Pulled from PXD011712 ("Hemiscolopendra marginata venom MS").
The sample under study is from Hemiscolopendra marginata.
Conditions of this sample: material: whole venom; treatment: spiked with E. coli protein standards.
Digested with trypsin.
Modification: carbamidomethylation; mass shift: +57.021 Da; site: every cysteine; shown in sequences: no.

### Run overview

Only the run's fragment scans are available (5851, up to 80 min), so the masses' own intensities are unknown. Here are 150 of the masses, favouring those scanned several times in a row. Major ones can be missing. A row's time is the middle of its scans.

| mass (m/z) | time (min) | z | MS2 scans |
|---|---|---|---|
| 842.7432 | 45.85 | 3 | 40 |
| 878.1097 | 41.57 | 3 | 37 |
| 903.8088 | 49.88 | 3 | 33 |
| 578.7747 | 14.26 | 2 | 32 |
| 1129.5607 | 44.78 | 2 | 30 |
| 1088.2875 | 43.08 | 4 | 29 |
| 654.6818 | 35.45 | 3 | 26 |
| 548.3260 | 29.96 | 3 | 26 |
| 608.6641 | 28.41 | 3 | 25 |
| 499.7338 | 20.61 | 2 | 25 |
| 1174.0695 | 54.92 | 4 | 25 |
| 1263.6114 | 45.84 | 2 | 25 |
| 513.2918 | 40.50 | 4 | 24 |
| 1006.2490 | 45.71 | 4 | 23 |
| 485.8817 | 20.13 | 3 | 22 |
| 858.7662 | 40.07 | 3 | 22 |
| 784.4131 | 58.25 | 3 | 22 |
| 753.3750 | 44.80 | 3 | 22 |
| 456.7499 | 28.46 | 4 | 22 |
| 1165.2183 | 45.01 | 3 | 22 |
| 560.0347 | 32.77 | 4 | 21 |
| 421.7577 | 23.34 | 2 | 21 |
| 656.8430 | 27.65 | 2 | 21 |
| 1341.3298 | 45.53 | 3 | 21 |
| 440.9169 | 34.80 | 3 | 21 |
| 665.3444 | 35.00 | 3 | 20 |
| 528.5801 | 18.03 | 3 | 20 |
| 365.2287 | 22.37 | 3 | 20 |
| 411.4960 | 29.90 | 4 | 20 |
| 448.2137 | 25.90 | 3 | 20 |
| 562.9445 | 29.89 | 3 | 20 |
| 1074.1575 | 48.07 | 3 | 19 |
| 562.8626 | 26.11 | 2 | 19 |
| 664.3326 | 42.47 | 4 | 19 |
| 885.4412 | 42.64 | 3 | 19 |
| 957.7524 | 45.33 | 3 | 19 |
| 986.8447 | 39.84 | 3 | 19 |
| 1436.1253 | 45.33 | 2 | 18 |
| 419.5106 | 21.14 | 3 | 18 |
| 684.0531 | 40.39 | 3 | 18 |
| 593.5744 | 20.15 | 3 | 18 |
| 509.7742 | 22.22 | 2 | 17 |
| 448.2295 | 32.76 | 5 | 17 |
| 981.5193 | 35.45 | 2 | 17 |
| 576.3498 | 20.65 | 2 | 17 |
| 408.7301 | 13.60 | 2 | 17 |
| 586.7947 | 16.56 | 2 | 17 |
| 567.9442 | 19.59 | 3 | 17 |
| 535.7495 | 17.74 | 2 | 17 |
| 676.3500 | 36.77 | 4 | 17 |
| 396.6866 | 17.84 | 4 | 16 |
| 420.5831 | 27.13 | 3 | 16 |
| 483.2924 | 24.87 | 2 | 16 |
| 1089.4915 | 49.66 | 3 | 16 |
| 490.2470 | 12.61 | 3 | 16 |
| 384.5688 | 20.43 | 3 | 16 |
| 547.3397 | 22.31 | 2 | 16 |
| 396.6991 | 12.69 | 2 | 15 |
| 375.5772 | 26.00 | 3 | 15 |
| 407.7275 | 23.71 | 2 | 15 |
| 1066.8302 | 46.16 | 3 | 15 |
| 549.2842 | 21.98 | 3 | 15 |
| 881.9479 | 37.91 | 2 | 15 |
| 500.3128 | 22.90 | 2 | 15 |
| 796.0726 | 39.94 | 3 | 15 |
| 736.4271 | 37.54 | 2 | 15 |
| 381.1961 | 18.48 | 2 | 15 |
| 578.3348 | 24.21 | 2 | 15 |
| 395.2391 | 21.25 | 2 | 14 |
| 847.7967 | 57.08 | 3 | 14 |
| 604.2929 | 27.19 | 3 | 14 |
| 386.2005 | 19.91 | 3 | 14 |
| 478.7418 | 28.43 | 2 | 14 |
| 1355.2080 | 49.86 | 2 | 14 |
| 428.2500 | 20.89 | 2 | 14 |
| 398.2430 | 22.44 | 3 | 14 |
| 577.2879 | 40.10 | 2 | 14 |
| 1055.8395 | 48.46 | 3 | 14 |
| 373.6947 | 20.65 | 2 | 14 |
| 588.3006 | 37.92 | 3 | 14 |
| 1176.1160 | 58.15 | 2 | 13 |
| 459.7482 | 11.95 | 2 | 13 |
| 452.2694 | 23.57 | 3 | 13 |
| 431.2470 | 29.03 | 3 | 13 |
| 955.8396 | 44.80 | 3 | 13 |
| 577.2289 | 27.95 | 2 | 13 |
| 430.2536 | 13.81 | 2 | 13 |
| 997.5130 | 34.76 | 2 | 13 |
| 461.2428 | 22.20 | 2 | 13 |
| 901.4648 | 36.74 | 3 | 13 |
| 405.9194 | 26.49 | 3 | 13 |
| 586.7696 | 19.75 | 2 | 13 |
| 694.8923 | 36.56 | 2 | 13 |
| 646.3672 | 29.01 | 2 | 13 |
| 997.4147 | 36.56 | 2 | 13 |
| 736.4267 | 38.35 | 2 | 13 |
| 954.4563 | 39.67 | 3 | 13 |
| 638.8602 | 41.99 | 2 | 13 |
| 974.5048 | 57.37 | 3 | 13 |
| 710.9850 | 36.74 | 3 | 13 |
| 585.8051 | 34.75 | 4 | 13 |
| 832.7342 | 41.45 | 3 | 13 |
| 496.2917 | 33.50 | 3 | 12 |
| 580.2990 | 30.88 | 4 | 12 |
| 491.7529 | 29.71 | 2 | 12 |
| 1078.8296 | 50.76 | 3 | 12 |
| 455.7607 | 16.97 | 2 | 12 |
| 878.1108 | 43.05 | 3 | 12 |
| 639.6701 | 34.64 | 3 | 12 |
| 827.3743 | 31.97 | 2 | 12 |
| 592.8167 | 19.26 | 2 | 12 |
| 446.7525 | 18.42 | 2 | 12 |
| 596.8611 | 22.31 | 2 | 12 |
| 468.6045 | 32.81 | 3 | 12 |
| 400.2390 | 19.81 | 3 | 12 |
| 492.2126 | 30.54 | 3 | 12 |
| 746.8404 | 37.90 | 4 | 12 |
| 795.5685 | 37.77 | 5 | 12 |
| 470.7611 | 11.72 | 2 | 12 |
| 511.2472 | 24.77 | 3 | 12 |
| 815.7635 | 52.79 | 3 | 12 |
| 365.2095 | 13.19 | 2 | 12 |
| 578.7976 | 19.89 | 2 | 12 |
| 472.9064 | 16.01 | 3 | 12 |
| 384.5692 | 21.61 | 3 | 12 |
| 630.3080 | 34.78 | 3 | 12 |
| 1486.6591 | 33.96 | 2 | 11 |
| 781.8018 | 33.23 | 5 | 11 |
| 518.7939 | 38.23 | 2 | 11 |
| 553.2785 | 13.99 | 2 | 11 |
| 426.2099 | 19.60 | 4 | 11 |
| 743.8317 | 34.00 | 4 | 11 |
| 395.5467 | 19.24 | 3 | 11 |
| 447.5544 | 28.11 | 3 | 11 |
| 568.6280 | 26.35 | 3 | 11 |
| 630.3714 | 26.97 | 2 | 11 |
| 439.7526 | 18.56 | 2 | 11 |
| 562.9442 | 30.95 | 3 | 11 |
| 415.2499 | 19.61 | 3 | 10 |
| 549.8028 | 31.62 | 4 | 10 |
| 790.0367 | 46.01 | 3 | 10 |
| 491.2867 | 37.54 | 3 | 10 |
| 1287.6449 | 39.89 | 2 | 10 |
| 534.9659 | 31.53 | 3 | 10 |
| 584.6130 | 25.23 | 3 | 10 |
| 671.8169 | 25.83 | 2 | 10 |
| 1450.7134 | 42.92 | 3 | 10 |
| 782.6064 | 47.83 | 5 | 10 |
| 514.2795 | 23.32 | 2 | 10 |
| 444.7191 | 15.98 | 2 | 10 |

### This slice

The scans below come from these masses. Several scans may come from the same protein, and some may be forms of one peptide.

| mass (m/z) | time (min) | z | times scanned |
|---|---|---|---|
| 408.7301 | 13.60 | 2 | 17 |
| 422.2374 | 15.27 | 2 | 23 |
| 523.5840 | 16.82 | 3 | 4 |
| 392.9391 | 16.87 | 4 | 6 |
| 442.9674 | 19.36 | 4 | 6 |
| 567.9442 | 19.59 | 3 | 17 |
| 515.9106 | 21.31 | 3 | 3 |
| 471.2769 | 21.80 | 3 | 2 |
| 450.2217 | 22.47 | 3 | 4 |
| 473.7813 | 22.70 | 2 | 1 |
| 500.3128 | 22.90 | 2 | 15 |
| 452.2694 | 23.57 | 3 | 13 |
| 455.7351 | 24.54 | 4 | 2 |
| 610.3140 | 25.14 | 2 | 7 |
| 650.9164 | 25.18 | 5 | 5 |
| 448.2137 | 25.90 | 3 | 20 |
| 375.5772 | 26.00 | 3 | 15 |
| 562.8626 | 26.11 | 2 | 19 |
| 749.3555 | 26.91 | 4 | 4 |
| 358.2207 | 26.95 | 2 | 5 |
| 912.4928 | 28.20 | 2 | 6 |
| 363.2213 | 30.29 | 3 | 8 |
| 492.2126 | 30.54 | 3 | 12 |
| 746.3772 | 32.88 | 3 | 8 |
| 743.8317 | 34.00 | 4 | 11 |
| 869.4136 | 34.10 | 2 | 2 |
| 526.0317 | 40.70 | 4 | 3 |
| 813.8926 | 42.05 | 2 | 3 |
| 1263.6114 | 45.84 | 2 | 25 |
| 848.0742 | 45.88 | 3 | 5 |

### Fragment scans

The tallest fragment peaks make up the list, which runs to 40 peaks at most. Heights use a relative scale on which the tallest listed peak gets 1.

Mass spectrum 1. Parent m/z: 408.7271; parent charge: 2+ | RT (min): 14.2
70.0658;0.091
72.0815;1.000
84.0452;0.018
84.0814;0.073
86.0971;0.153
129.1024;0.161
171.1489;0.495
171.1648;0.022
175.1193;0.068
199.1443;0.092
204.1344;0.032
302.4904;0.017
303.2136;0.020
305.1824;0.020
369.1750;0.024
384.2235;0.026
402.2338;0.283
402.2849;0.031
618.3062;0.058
Assignment: VVTDPTGK
Confidence in the match: 99%
Runners-up: n/a
Protein: chitinase (A0A646QIB8, Hemiscolopendra marginata)
Matched peaks: 70.0658 [immonium P] | 72.0815 [immonium V] | 84.0814 [immonium K-NH3] | 129.1024 [y(1)-H2O] | 171.1489 [a(2)] | 199.1443 [b(2)] | 204.1344 [y(2)] | 305.1824 [y(3)] | 384.2235 [y(4)-H2O] | 402.2338 [y(4)] | 618.3062 [y(6)]

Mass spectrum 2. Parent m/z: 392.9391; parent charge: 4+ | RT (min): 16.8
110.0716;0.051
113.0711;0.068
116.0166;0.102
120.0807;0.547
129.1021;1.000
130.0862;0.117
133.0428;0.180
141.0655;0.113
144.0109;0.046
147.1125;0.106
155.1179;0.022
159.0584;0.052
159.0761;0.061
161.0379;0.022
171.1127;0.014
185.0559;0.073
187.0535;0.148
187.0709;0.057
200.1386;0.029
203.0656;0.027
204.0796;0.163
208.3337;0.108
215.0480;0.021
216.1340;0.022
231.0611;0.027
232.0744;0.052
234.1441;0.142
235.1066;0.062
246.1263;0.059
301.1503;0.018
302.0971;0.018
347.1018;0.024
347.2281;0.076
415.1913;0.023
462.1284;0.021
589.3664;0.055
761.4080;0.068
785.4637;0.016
Assignment: CADDFAKGDGGKISK
Confidence in the match: 99%
Runners-up: n/a
Protein: SLPTX15 (A0A646QEE0, Hemiscolopendra marginata)
Matched peaks: 120.0807 [immonium F] | 129.1021 [y(1)-H2O] | 130.0862 [y(1)-NH3] | 133.0428 [a(1)] | 147.1125 [y(1)] | 159.0761 [internal-AD-CO] | 187.0709 [internal-AD] | 200.1386 [internal-AK] | 203.0656 [internal-DD-CO] | 204.0796 [a(2)] | 216.1340 [y(2)-H2O] | 231.0611 [internal-DD] | 232.0744 [b(2)] | 234.1441 [y(2)] | 301.1503 [internal-KGD] | 302.0971 [internal-ADD] | 347.1018 [b(3)] | 347.2281 [y(3)] | 462.1284 [b(4)] | 589.3664 [y(6)] | 761.4080 [y(8)]

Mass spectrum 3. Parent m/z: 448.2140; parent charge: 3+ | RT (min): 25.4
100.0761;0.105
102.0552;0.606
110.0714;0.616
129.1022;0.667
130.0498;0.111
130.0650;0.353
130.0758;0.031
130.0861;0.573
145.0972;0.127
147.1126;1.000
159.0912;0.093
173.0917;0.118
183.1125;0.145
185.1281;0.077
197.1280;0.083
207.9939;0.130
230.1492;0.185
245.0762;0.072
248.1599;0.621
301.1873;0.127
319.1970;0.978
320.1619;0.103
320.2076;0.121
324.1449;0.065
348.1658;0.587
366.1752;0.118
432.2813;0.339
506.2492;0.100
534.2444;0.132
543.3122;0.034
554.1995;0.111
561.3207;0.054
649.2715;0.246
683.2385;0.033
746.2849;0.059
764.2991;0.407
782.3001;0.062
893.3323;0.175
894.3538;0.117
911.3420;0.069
Assignment: EVHWDDEIATK
Confidence in the match: 99%
Runners-up: n/a
Protein: Cysteine-rich venom protein (A0A646QDZ6, Hemiscolopendra marginata)
Matched peaks: 102.0552 [a(1)] | 110.0714 [immonium H] | 129.1022 [y(1)-H2O] | 130.0861 [y(1)-NH3] | 145.0972 [internal-AT-CO] | 147.1126 [y(1)] | 159.0912 [immonium W] | 173.0917 [internal-AT] | 185.1281 [internal-IA] | 230.1492 [y(2)-H2O] | 245.0762 [internal-DE] | 248.1599 [y(2)] | 301.1873 [y(3)-H2O] | 319.1970 [y(3)] | 324.1449 [internal-HW] | 348.1658 [b(3)-H2O] | 366.1752 [b(3)] | 432.2813 [y(4)] | 534.2444 [b(4)-H2O] | 543.3122 [y(5)-H2O] | 554.1995 [internal-HWDD] | 561.3207 [y(5)] | 649.2715 [b(5)-H2O] | 764.2991 [b(6)-H2O] | 782.3001 [b(6)] | 893.3323 [b(7)-H2O] | 911.3420 [b(7)]

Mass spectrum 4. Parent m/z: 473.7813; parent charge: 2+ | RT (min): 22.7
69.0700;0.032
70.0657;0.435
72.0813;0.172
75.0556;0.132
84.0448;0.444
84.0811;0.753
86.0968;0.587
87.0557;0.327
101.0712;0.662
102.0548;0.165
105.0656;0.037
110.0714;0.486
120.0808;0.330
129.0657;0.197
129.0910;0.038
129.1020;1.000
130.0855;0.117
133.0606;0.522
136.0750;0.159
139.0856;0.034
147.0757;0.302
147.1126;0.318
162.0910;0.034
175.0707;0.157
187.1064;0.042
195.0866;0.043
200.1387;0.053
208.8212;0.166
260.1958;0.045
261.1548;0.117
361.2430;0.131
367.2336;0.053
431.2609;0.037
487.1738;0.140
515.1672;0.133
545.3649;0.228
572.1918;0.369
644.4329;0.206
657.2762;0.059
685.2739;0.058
Assignment: SSQVALTIK
Confidence in the match: 99%
Runners-up: n/a
Protein: SLPTX11 (A0A646QI28, Hemiscolopendra marginata)
Matched peaks: 72.0813 [immonium V] | 84.0448 [immonium Q-NH3] | 84.0811 [immonium K-NH3] | 86.0968 [immonium L/I] | 101.0712 [immonium Q] | 129.1020 [y(1)-H2O] | 130.0855 [y(1)-NH3] | 147.0757 [a(2)] | 147.1126 [y(1)] | 175.0707 [b(2)] | 260.1958 [y(2)] | 361.2430 [y(3)] | 545.3649 [y(5)] | 644.4329 [y(6)]

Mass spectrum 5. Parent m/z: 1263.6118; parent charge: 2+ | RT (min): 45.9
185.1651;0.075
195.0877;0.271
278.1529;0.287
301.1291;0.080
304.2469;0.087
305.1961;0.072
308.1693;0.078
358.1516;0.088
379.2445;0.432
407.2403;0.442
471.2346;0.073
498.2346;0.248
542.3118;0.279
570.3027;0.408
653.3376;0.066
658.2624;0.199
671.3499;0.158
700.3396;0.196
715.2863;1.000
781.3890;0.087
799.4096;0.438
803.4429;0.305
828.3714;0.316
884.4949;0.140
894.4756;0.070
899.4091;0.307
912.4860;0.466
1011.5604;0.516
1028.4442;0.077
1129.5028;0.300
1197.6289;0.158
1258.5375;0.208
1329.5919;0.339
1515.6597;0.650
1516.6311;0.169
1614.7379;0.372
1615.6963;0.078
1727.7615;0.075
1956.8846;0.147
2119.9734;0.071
Assignment: VIGHYTQLVWAETEAIGCGYMK
Confidence in the match: 99%
Runners-up: n/a
Protein: Cysteine-rich venom protein (A0A646QDZ6, Hemiscolopendra marginata)
Matched peaks: 185.1651 [a(2)] | 195.0877 [internal-GH] | 278.1529 [y(2)] | 301.1291 [internal-HY] | 308.1693 [internal-IGH] | 358.1516 [internal-GHY] | 379.2445 [a(4)] | 407.2403 [b(4)] | 471.2346 [internal-IGHY] | 498.2346 [y(4)] | 570.3027 [b(5)] | 653.3376 [b(6)-H2O] | 658.2624 [y(5)] | 671.3499 [b(6)] | 715.2863 [y(6)] | 781.3890 [b(7)-H2O] | 799.4096 [b(7)] | 828.3714 [y(7)] | 884.4949 [a(8)] | 894.4756 [b(8)-H2O] | 899.4091 [y(8)] | 912.4860 [b(8)] | 1011.5604 [b(9)] | 1028.4442 [y(9)] | 1129.5028 [y(10)] | 1197.6289 [b(10)] | 1258.5375 [y(11)] | 1329.5919 [y(12)] | 1515.6597 [y(13)] | 1614.7379 [y(14)] | 1956.8846 [y(17)] | 2119.9734 [y(18)]

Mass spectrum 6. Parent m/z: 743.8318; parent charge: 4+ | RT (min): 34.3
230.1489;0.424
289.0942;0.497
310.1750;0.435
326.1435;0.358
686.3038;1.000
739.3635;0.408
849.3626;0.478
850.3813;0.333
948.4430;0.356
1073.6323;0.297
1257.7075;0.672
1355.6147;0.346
Assignment: KADDGQAYVFCQYAPGGNYQDQSVYK
Confidence in the match: 60%
Runners-up: n/a
Protein: Cysteine-rich venom protein (A0A646QDZ6, Hemiscolopendra marginata), if the peptide is right
Matched peaks: 289.0942 [internal-CQ] | 310.1750 [y(2)] | 326.1435 [internal-PGGN] | 686.3038 [b(7)] | 739.3635 [y(6)] | 849.3626 [b(8)] | 850.3813 [y(7)-NH3] | 948.4430 [b(9)] | 1355.6147 [y(12)]

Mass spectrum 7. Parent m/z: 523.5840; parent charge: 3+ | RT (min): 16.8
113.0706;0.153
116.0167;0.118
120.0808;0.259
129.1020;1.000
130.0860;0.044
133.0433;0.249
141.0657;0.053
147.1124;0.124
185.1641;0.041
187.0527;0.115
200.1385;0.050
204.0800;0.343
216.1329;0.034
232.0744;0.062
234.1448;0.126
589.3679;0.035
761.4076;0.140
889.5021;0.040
Same neutral mass as scan 2, at another charge and at about the same time. The peaks in common include scan 2's b(2), y(1), y(2), y(6) and y(8).
Assignment: CADDFAKGDGGKISK
Confidence in the match: 90%
Runners-up: n/a
Protein: SLPTX15 (A0A646QEE0, Hemiscolopendra marginata)
Matched peaks: 120.0808 [immonium F] | 129.1020 [y(1)-H2O] | 130.0860 [y(1)-NH3] | 133.0433 [a(1)] | 147.1124 [y(1)] | 200.1385 [internal-AK] | 204.0800 [a(2)] | 216.1329 [y(2)-H2O] | 232.0744 [b(2)] | 234.1448 [y(2)] | 589.3679 [y(6)] | 761.4076 [y(8)] | 889.5021 [y(9)]

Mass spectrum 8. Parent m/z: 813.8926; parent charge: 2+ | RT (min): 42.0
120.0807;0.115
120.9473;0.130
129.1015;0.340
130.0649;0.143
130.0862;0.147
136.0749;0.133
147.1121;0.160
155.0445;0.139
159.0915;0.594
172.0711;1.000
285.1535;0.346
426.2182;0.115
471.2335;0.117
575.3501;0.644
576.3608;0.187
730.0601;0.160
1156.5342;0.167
Assignment: GNLWTSYDDPAFLK
Confidence in the match: 90%
Runners-up: n/a
Protein: chitinase (A0A646QIB8, Hemiscolopendra marginata)
Matched peaks: 120.0807 [immonium F] | 129.1015 [y(1)-H2O] | 130.0862 [y(1)-NH3] | 136.0749 [immonium Y] | 147.1121 [y(1)] | 155.0445 [b(2)-NH3] | 159.0915 [immonium W] | 172.0711 [b(2)] | 285.1535 [b(3)] | 471.2335 [b(4)] | 575.3501 [y(5)] | 1156.5342 [y(10)]

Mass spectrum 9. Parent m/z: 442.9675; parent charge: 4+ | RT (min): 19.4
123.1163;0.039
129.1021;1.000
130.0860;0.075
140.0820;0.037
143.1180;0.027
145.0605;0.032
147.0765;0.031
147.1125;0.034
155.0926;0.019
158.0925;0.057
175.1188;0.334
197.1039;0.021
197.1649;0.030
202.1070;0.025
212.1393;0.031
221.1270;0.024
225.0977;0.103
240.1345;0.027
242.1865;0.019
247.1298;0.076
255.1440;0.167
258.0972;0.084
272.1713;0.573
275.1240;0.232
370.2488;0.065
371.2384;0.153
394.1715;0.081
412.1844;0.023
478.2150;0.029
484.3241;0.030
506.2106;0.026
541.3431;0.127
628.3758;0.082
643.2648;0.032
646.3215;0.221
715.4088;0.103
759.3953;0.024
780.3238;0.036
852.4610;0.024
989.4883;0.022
Assignment: no confident match

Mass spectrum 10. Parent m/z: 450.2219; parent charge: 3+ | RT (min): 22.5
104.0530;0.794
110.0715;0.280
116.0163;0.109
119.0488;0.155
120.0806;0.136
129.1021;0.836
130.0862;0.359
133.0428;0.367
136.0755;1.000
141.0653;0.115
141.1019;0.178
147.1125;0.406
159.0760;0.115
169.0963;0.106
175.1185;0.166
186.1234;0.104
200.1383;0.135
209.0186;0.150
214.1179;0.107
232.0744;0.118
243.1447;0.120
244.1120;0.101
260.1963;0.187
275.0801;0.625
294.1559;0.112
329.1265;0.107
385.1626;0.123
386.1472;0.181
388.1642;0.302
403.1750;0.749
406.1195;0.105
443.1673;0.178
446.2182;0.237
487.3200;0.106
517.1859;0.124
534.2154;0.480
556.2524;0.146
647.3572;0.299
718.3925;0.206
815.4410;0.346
Assignment: KNCMPACNILK
Confidence in the match: 99%
Runners-up: n/a
Protein: SLPTX10 (A0A646QD99, Hemiscolopendra marginata)
Matched peaks: 104.0530 [immonium M] | 129.1021 [y(1)-H2O] | 130.0862 [y(1)-NH3] | 133.0428 [immonium C(cam)] | 141.1019 [internal-PA-CO] | 147.1125 [y(1)] | 169.0963 [internal-PA] | 232.0744 [internal-AC] | 243.1447 [b(2)] | 260.1963 [y(2)] | 275.0801 [internal-NC] | 329.1265 [internal-PAC] | 385.1626 [b(3)-H2O] | 386.1472 [b(3)-NH3] | 388.1642 [internal-CNI] | 403.1750 [b(3)] | 406.1195 [internal-NCM] | 443.1673 [internal-PACN] | 487.3200 [y(4)] | 517.1859 [b(4)-NH3] | 534.2154 [b(4)] | 556.2524 [internal-PACNI] | 647.3572 [y(5)] | 718.3925 [y(6)] | 815.4410 [y(7)]

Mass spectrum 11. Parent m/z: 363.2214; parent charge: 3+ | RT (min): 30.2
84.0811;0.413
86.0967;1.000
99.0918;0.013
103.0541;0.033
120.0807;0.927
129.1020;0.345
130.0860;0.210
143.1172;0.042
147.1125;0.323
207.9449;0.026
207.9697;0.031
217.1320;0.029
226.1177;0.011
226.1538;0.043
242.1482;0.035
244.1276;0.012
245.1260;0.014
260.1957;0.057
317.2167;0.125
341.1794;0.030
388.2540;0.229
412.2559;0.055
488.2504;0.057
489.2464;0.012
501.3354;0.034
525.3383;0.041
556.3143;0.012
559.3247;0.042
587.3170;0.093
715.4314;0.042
Assignment: FPKDVLAGLK
Confidence in the match: 99%
Runners-up: n/a
Protein: Scol-GGT (A0A646QER6, Hemiscolopendra marginata)
Matched peaks: 84.0811 [immonium K-NH3] | 86.0967 [immonium L/I] | 120.0807 [immonium F] | 129.1020 [y(1)-H2O] | 130.0860 [y(1)-NH3] | 147.1125 [y(1)] | 217.1320 [a(2)] | 226.1538 [internal-PK] | 242.1482 [internal-LAG] | 244.1276 [internal-KD] | 245.1260 [b(2)] | 260.1957 [y(2)] | 317.2167 [y(3)] | 341.1794 [internal-PKD] | 388.2540 [y(4)] | 488.2504 [b(4)] | 501.3354 [y(5)] | 559.3247 [a(5)] | 587.3170 [b(5)] | 715.4314 [y(7)]

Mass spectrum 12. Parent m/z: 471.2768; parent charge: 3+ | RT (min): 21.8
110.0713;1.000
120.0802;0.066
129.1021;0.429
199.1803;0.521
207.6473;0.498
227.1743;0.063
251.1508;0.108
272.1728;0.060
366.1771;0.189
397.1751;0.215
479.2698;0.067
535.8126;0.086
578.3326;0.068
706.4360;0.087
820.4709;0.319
Assignment: LLDLHNKFRQK
Confidence in the match: 50%
Runners-up: ILDIHNKFRQK - 50%
The I/L forms fit the peaks equally well.
Protein: Cysteine-rich venom protein (A0A646QDZ6, Hemiscolopendra marginata)
Matched peaks (top candidate): 110.0713 [immonium H] | 120.0802 [immonium F] | 129.1021 [y(1)-H2O] | 199.1803 [a(2)] | 227.1743 [b(2)] | 251.1508 [internal-LH] | 366.1771 [internal-DLH] | 479.2698 [y(7)²⁺] | 535.8126 [y(8)²⁺] | 578.3326 [y(4)] | 706.4360 [y(5)] | 820.4709 [y(6)]

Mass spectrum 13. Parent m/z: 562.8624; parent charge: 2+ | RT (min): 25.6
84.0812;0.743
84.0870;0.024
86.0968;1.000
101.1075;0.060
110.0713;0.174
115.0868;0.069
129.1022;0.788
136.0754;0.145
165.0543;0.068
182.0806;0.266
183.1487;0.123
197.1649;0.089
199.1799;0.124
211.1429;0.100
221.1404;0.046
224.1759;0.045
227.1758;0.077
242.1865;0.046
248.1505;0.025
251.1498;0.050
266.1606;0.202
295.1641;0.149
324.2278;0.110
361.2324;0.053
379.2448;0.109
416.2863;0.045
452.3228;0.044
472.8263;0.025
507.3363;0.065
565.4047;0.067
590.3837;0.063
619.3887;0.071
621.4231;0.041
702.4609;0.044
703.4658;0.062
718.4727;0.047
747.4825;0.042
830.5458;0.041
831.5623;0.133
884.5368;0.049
Assignment: KIHKPILLY
Confidence in the match: 99%
Runners-up: n/a
Protein: Venom protein (A0A646QCB0, Hemiscolopendra marginata)
Matched peaks: 84.0812 [immonium K-NH3] | 86.0968 [immonium L/I] | 101.1075 [a(1)] | 110.0713 [immonium H] | 136.0754 [immonium Y] | 182.0806 [y(1)] | 224.1759 [b(2)-H2O] | 242.1865 [b(2)] | 295.1641 [y(2)] | 324.2278 [internal-PIL] | 361.2324 [b(3)-H2O] | 379.2448 [b(3)] | 452.3228 [internal-KPIL] | 507.3363 [b(4)] | 830.5458 [b(7)]

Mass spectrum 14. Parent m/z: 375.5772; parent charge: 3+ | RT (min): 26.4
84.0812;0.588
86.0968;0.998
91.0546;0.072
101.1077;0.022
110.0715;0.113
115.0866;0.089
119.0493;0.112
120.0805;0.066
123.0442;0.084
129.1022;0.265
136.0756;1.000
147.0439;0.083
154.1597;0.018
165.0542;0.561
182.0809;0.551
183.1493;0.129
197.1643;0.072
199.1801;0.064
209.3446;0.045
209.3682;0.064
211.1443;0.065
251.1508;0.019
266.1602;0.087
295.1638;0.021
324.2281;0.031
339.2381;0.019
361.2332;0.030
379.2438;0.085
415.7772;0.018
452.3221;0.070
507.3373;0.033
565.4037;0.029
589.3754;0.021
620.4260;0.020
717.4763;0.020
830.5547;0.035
Same neutral mass as scan 13, at another charge. Shared peaks include that scan's b(3), b(4), b(7), y(1) and y(2).
Assignment: KIHKPILLY
Confidence in the match: 99%
Runners-up: n/a
Protein: Venom protein (A0A646QCB0, Hemiscolopendra marginata)
Matched peaks: 84.0812 [immonium K-NH3] | 86.0968 [immonium L/I] | 101.1077 [a(1)] | 110.0715 [immonium H] | 136.0756 [immonium Y] | 182.0809 [y(1)] | 183.1493 [internal-PI-CO] | 211.1443 [internal-PI] | 251.1508 [internal-IH] | 266.1602 [internal-HK] | 295.1638 [y(2)] | 324.2281 [internal-PIL] | 339.2381 [internal-KPI] | 361.2332 [b(3)-H2O] | 379.2438 [b(3)] | 415.7772 [b(7)²⁺] | 452.3221 [internal-KPIL] | 507.3373 [b(4)] | 717.4763 [b(6)] | 830.5547 [b(7)]

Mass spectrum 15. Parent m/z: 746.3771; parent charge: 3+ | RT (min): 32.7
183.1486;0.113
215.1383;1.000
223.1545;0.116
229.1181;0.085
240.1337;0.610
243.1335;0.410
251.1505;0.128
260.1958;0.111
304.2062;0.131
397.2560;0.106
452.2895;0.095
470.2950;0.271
Assignment: IEKVEILRDFYCNCHIK
Confidence in the match: 90%
Runners-up: n/a
Protein: SLPTX15 (A0A646QDX6, Hemiscolopendra marginata)
Matched peaks: 215.1383 [a(2)] | 223.1545 [internal-HI-CO] | 229.1181 [internal-VE] | 243.1335 [b(2)] | 251.1505 [internal-HI] | 260.1958 [y(2)] | 397.2560 [y(3)] | 452.2895 [b(4)-H2O] | 470.2950 [b(4)]

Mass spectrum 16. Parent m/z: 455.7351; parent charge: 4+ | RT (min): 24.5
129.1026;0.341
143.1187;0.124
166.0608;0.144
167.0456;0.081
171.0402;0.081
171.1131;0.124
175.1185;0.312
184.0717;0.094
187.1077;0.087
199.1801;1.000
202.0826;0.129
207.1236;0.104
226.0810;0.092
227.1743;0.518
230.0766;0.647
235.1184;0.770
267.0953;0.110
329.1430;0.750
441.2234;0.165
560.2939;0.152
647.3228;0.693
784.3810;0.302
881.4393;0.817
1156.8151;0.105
Assignment: NDVVNQGLVPHSHTFR
Confidence in the match: 90%
Runners-up: n/a
Protein: Venom protein (A0A646QDA2, Hemiscolopendra marginata)
Matched peaks: 143.1187 [internal-GL-CO] | 171.1131 [internal-GL] | 175.1185 [y(1)] | 202.0826 [a(2)] | 207.1236 [internal-PH-CO] | 230.0766 [b(2)] | 235.1184 [internal-PH] | 329.1430 [b(3)] | 441.2234 [y(7)²⁺] | 560.2939 [y(4)] | 647.3228 [y(5)] | 784.3810 [y(6)] | 881.4393 [y(7)]

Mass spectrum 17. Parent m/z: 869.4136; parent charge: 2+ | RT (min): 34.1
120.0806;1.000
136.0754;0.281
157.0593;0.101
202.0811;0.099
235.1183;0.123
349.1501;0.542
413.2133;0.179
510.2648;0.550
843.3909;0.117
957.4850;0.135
Assignment: NSFYAQALGEFPHEK
Confidence in the match: 90%
Runners-up: n/a
Protein: Venom protein (A0A646QFF7, Hemiscolopendra marginata)
Matched peaks: 120.0806 [immonium F] | 136.0754 [immonium Y] | 202.0811 [b(2)] | 235.1183 [internal-PH] | 349.1501 [b(3)] | 413.2133 [y(3)] | 510.2648 [y(4)] | 843.3909 [y(7)]

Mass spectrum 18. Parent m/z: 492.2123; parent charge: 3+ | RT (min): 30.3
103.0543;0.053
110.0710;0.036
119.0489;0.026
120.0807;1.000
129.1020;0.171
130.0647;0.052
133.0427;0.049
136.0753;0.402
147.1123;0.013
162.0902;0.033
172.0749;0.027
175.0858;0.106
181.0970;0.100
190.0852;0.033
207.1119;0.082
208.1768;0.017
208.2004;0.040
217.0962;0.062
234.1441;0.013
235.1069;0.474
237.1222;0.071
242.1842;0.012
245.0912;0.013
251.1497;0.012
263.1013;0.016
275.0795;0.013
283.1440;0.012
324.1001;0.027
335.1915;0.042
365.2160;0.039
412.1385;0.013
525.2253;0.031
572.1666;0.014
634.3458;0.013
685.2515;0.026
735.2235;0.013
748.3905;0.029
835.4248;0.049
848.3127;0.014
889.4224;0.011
Assignment: DFYCNCHIKFA
Confidence in the match: 90%
Runners-up: n/a
Protein: SLPTX15 (A0A646QDX6, Hemiscolopendra marginata)
Matched peaks: 110.0710 [immonium H] | 120.0807 [immonium F] | 133.0427 [immonium C(cam)] | 136.0753 [immonium Y] | 235.1069 [a(2)] | 237.1222 [y(2)] | 242.1842 [internal-IK] | 245.0912 [b(2)-H2O] | 251.1497 [internal-HI] | 263.1013 [b(2)] | 275.0795 [internal-CN] | 324.1001 [internal-YC] | 365.2160 [y(3)] | 412.1385 [internal-NCH] | 525.2253 [internal-NCHI] | 572.1666 [internal-CNCH] | 889.4224 [y(7)]

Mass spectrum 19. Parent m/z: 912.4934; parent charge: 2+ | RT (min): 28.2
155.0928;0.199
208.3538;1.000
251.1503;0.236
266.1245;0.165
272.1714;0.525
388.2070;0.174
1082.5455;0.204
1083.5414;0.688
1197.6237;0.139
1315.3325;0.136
Assignment: LHHQLIPNEIEVEPR
Confidence in the match: 90%
Runners-up: n/a
Protein: Scol-GGT (A0A646QER6, Hemiscolopendra marginata)
Matched peaks: 251.1503 [b(2)] | 272.1714 [y(2)] | 388.2070 [b(3)] | 1082.5455 [y(9)]

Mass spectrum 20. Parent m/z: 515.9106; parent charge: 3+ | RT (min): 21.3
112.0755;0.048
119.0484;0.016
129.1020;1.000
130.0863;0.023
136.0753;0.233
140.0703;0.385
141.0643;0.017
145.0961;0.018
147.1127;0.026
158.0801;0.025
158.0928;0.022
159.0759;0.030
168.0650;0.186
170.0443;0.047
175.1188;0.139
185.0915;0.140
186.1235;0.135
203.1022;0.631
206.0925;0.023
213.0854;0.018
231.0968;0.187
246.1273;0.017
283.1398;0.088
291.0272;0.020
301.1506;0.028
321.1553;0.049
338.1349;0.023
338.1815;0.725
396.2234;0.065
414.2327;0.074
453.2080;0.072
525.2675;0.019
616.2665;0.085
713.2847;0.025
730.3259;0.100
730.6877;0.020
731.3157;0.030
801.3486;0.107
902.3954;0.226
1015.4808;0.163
Assignment: TEDGKLTANYDYR
Confidence in the match: 99%
Runners-up: n/a
Protein: Scol-GGT (A0A646QER6, Hemiscolopendra marginata)
Matched peaks: 136.0753 [immonium Y] | 158.0928 [y(1)-NH3] | 175.1188 [y(1)] | 186.1235 [internal-GK] | 203.1022 [a(2)] | 213.0854 [b(2)-H2O] | 231.0968 [b(2)] | 301.1506 [internal-DGK] | 321.1553 [y(2)-NH3] | 338.1815 [y(2)] | 414.2327 [internal-DGKL] | 453.2080 [y(3)] | 616.2665 [y(4)] | 713.2847 [y(5)-NH3] | 801.3486 [y(6)] | 902.3954 [y(7)] | 1015.4808 [y(8)]

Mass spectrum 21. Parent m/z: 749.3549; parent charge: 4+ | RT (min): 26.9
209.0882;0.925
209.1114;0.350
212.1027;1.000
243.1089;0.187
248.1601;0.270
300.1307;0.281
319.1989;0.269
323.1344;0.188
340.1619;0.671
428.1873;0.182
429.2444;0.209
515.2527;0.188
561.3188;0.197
Relative to scan 3, the neutral mass is about 1651.77 Da heavier. Recurring here: scan 3's y(2), y(3) and y(5).
Assignment: VANGQQPNQPSASNMKEVHWDDEIATK
Confidence in the match: 60%
Runners-up: n/a
Protein: Cysteine-rich venom protein (A0A646QDZ6, Hemiscolopendra marginata), if the peptide is right
Matched peaks: 248.1601 [y(2)] | 319.1989 [y(3)] | 561.3188 [y(5)]

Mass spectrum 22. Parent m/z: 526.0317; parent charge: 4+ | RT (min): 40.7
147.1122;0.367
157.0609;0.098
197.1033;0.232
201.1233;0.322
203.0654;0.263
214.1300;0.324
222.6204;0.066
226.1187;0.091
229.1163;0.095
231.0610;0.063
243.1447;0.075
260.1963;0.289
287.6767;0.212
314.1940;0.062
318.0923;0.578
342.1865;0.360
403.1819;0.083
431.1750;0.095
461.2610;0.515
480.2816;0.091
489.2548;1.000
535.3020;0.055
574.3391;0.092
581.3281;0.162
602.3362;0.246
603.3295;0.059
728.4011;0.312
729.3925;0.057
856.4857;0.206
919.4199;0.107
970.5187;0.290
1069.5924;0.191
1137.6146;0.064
Assignment: GRQFLSDDIVNKFTGYLK
Confidence in the match: 99%
Runners-up: n/a
Protein: Venom protein (A0A646QCB8, Hemiscolopendra marginata)
Matched peaks: 147.1122 [y(1)] | 197.1033 [b(2)-NH3] | 201.1233 [internal-LS] | 203.0654 [internal-SD] | 214.1300 [b(2)] | 229.1163 [internal-DI] | 231.0610 [internal-DD] | 243.1447 [internal-NK] | 260.1963 [y(2)] | 314.1940 [a(3)] | 318.0923 [internal-SDD] | 342.1865 [b(3)] | 431.1750 [internal-LSDD] | 461.2610 [a(4)] | 480.2816 [y(4)] | 489.2548 [b(4)] | 535.3020 [y(9)²⁺] | 574.3391 [a(5)] | 581.3281 [y(5)] | 602.3362 [b(5)] | 728.4011 [y(6)] | 856.4857 [y(7)] | 919.4199 [b(8)] | 970.5187 [y(8)] | 1069.5924 [y(9)]

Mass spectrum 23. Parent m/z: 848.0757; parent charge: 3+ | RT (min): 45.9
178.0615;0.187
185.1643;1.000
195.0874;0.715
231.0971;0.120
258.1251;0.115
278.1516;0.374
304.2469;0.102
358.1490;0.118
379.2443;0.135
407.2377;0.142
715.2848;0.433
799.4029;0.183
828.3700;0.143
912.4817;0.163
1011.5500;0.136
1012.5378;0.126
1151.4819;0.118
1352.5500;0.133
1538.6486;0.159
Against scan 5, this peptide measures about 16.00 Da heavier. Shared peaks include scan 5's b(4), b(7), b(8), b(9), y(2), y(6) and y(7).
Assignment: VIGHYTQLVW[Oxidation]AETEAIGCGYMK
Confidence in the match: 90%
Runners-up: n/a
Protein: Cysteine-rich venom protein (A0A646QDZ6, Hemiscolopendra marginata)
Matched peaks: 185.1643 [a(2)] | 195.0874 [internal-GH] | 231.0971 [internal-ET] | 278.1516 [y(2)] | 358.1490 [y(6)²⁺] | 379.2443 [a(4)] | 407.2377 [b(4)] | 715.2848 [y(6)] | 799.4029 [b(7)] | 828.3700 [y(7)] | 912.4817 [b(8)] | 1011.5500 [b(9)]

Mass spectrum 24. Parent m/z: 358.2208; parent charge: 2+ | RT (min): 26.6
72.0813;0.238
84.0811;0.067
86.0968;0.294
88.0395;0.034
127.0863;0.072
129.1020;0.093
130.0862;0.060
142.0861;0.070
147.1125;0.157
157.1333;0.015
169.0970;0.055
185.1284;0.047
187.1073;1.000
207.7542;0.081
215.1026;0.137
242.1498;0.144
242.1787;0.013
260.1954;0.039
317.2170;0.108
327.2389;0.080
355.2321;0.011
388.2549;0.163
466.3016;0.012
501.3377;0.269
Relative to scan 11, this peptide measures about 372.22 Da lighter. Recurring here: that scan's y(1), y(2), y(3), y(4) and y(5). Shifted by that mass: that scan's b(5) to 215.1026 (b(2) here).
Assignment: DVLAGLK
Confidence in the match: 99%
Runners-up: n/a
Protein: Scol-GGT (A0A646QER6, Hemiscolopendra marginata)
Matched peaks: 72.0813 [immonium V] | 84.0811 [immonium K-NH3] | 86.0968 [immonium L/I] | 88.0395 [a(1)] | 129.1020 [y(1)-H2O] | 130.0862 [y(1)-NH3] | 147.1125 [y(1)] | 157.1333 [internal-LA-CO] | 185.1284 [internal-LA] | 187.1073 [a(2)] | 215.1026 [b(2)] | 242.1498 [internal-LAG] | 260.1954 [y(2)] | 317.2170 [y(3)] | 355.2321 [internal-LAGL] | 388.2549 [y(4)] | 501.3377 [y(5)]

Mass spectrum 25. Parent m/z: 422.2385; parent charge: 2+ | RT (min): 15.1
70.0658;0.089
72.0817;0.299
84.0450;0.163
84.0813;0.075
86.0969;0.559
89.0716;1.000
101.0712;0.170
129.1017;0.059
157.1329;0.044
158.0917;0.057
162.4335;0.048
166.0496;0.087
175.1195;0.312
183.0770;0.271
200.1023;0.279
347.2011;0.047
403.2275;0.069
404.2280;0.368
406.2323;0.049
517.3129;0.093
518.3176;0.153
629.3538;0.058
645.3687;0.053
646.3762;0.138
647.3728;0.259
Assignment: unknown

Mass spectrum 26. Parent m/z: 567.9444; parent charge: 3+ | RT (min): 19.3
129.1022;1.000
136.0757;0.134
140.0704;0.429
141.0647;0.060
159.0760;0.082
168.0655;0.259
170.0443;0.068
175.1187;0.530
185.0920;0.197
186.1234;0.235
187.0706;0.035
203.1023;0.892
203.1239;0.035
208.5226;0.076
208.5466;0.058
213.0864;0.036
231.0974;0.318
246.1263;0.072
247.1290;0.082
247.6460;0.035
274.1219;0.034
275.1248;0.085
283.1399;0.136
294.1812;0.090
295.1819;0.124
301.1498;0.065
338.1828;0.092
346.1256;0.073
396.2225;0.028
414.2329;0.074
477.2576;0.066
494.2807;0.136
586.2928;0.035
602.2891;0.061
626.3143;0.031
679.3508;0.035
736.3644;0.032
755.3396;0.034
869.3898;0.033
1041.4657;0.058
Against scan 20, the neutral mass is about 156.10 Da heavier. Shared peaks include that scan's b(2) and y(1). Shifted by that mass: that scan's y(2) to 494.2807 (y(3) here).
Assignment: TEDGKLTANYDYRR
Confidence in the match: 90%
Runners-up: n/a
Protein: Scol-GGT (A0A646QER6, Hemiscolopendra marginata)
Matched peaks: 136.0757 [immonium Y] | 175.1187 [y(1)] | 186.1234 [internal-GK] | 203.1023 [a(2)] | 213.0864 [b(2)-H2O] | 231.0974 [b(2)] | 247.6460 [y(3)²⁺] | 301.1498 [internal-DGK] | 346.1256 [b(3)] | 414.2329 [internal-DGKL] | 477.2576 [y(3)-NH3] | 494.2807 [y(3)] | 586.2928 [y(9)²⁺] | 626.3143 [b(6)-H2O] | 736.3644 [y(12)²⁺] | 755.3396 [y(5)-NH3] | 869.3898 [y(6)-NH3] | 1041.4657 [y(8)-NH3]

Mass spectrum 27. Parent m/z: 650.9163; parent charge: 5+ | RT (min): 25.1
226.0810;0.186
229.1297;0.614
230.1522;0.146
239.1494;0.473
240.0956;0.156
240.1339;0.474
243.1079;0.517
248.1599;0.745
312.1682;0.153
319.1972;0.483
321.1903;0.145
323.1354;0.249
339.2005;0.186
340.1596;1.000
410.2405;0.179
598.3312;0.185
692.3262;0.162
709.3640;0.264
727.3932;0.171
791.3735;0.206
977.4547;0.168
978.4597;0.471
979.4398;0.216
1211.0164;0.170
Assignment: QKVANGQQPNQPSASNMKEVHWDDEIATK
Confidence in the match: 60%
Runners-up: n/a
Protein: Cysteine-rich venom protein (A0A646QDZ6, Hemiscolopendra marginata), if the peptide is right
Matched peaks: 230.1522 [y(2)-H2O] | 239.1494 [b(2)-H2O] | 240.1339 [b(2)-NH3] | 243.1079 [internal-NQ] | 248.1599 [y(2)] | 319.1972 [y(3)] | 339.2005 [b(3)-NH3] | 340.1596 [internal-QPN] | 410.2405 [b(4)-NH3] | 598.3312 [b(6)] | 709.3640 [b(7)-NH3] | 791.3735 [y(7)] | 977.4547 [y(8)]

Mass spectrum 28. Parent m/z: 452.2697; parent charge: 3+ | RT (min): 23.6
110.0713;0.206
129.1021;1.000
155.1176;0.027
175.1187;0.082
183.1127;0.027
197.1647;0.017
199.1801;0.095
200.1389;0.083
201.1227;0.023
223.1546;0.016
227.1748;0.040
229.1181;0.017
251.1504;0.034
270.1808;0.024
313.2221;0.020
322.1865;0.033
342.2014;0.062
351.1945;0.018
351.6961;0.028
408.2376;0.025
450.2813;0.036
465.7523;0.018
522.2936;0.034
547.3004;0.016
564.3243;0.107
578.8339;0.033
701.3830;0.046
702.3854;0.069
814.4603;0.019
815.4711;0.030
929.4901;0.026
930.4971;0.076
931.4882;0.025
Assignment: AKLLDLHNKFR
Confidence in the match: 50%
Runners-up: AKILDIHNKFR - 50%
The I/L forms fit the peaks equally well.
Protein: Cysteine-rich venom protein (A0A646QDZ6, Hemiscolopendra marginata)
Matched peaks (top candidate): 110.0713 [immonium H] | 175.1187 [y(1)] | 183.1127 [b(2)-NH3] | 200.1389 [b(2)] | 313.2221 [b(3)] | 322.1865 [y(2)] | 342.2014 [internal-LLD] | 351.1945 [y(5)²⁺] | 450.2813 [y(3)] | 547.3004 [y(4)-NH3] | 564.3243 [y(4)] | 701.3830 [y(5)] | 814.4603 [y(6)] | 929.4901 [y(7)]

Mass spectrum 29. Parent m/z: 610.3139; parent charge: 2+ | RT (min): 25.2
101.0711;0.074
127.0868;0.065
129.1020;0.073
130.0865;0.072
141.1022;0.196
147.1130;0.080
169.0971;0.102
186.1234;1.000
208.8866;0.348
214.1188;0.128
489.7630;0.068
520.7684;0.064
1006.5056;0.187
Assignment: NVGSQFGHFVK
Confidence in the match: 60%
Runners-up: n/a
Protein: Venom protein (A0A646QCB8, Hemiscolopendra marginata), if the peptide is right
Matched peaks: 101.0711 [immonium Q] | 129.1020 [y(1)-H2O] | 130.0865 [y(1)-NH3] | 147.1130 [y(1)] | 186.1234 [a(2)] | 214.1188 [b(2)] | 1006.5056 [y(9)]

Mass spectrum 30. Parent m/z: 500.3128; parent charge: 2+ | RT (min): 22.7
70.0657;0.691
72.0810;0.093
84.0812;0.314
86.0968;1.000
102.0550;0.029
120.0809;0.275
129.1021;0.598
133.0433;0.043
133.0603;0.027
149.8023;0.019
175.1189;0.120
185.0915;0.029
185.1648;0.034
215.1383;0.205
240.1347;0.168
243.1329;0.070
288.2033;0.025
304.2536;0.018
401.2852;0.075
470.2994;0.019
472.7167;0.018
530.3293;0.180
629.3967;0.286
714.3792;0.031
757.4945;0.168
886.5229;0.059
Assignment: IEKVEILR
Confidence in the match: 99%
Runners-up: n/a
Protein: SLPTX15 (A0A646QDX6, Hemiscolopendra marginata)
Matched peaks: 72.0810 [immonium V] | 84.0812 [immonium K-NH3] | 86.0968 [immonium L/I] | 102.0550 [immonium E] | 175.1189 [y(1)] | 215.1383 [a(2)] | 243.1329 [b(2)] | 288.2033 [y(2)] | 401.2852 [y(3)] | 470.2994 [b(4)] | 530.3293 [y(4)] | 629.3967 [y(5)] | 757.4945 [y(6)] | 886.5229 [y(7)]

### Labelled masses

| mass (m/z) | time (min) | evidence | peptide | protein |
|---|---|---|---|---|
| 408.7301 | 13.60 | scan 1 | VVTDPTGK | chitinase (A0A646QIB8) |
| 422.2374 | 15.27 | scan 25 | unassigned | - |
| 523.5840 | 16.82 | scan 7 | CADDFAKGDGGKISK | SLPTX15 (A0A646QEE0) |
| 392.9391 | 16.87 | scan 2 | CADDFAKGDGGKISK | SLPTX15 (A0A646QEE0) |
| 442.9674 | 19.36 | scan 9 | unassigned | - |
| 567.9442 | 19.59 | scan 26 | TEDGKLTANYDYRR | Scol-GGT (A0A646QER6) |
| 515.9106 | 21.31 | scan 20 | TEDGKLTANYDYR | Scol-GGT (A0A646QER6) |
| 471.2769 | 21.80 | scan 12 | LLDLHNKFRQK (I or L uncertain) | Cysteine-rich venom protein (A0A646QDZ6) |
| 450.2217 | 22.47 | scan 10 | KNCMPACNILK | SLPTX10 (A0A646QD99) |
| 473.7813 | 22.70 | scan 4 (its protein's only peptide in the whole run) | SSQVALTIK | SLPTX11 (A0A646QI28) (rests on one peptide) |
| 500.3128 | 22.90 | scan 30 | IEKVEILR | SLPTX15 (A0A646QDX6) |
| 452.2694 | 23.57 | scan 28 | AKLLDLHNKFR (I or L uncertain) | Cysteine-rich venom protein (A0A646QDZ6) |
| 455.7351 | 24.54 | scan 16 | NDVVNQGLVPHSHTFR | Venom protein (A0A646QDA2) |
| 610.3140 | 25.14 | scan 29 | NVGSQFGHFVK (uncertain) | Venom protein (A0A646QCB8), if the peptide is right |
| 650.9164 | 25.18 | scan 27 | QKVANGQQPNQPSASNMKEVHWDDEIATK (uncertain) | Cysteine-rich venom protein (A0A646QDZ6), if the peptide is right |
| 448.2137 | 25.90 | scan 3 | EVHWDDEIATK | Cysteine-rich venom protein (A0A646QDZ6) |
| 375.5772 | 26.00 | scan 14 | KIHKPILLY | Venom protein (A0A646QCB0) |
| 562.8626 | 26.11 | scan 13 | KIHKPILLY | Venom protein (A0A646QCB0) |
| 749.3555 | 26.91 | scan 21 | VANGQQPNQPSASNMKEVHWDDEIATK (uncertain) | Cysteine-rich venom protein (A0A646QDZ6), if the peptide is right |
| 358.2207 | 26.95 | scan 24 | DVLAGLK | Scol-GGT (A0A646QER6) |
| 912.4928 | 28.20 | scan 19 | LHHQLIPNEIEVEPR | Scol-GGT (A0A646QER6) |
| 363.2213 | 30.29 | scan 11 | FPKDVLAGLK | Scol-GGT (A0A646QER6) |
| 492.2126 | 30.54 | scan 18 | DFYCNCHIKFA | SLPTX15 (A0A646QDX6) |
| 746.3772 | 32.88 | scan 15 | IEKVEILRDFYCNCHIK | SLPTX15 (A0A646QDX6) |
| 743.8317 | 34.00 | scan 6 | KADDGQAYVFCQYAPGGNYQDQSVYK (uncertain) | Cysteine-rich venom protein (A0A646QDZ6), if the peptide is right |
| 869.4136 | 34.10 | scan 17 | NSFYAQALGEFPHEK | Venom protein (A0A646QFF7) |
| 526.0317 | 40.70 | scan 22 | GRQFLSDDIVNKFTGYLK | Venom protein (A0A646QCB8) |
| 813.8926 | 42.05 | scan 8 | GNLWTSYDDPAFLK | chitinase (A0A646QIB8) |
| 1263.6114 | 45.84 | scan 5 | VIGHYTQLVWAETEAIGCGYMK | Cysteine-rich venom protein (A0A646QDZ6) |
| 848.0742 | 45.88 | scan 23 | VIGHYTQLVW[Oxidation]AETEAIGCGYMK | Cysteine-rich venom protein (A0A646QDZ6) |

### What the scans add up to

- Scans 1 and 8: 2 peptides of chitinase (A0A646QIB8, Hemiscolopendra marginata). These scans cover residues 302-309 and 317-330 of its 377 residues.
- Scans 3, 5, 12, 23 and 28: 4 peptides of Cysteine-rich venom protein (A0A646QDZ6, Hemiscolopendra marginata). These scans cover residues 37-49, 66-76 and 144-165 of its 212 residues. Scans 6, 21 and 27 may belong here too.
- Scans 11, 19, 20, 24 and 26: 5 peptides of Scol-GGT (A0A646QER6, Hemiscolopendra marginata). These scans cover residues 506-530 and 552-565 of its 573 residues.
- Scans 15, 18 and 30: 3 peptides of SLPTX15 (A0A646QDX6, Hemiscolopendra marginata). These scans cover residues 58-76 of its 76 residues.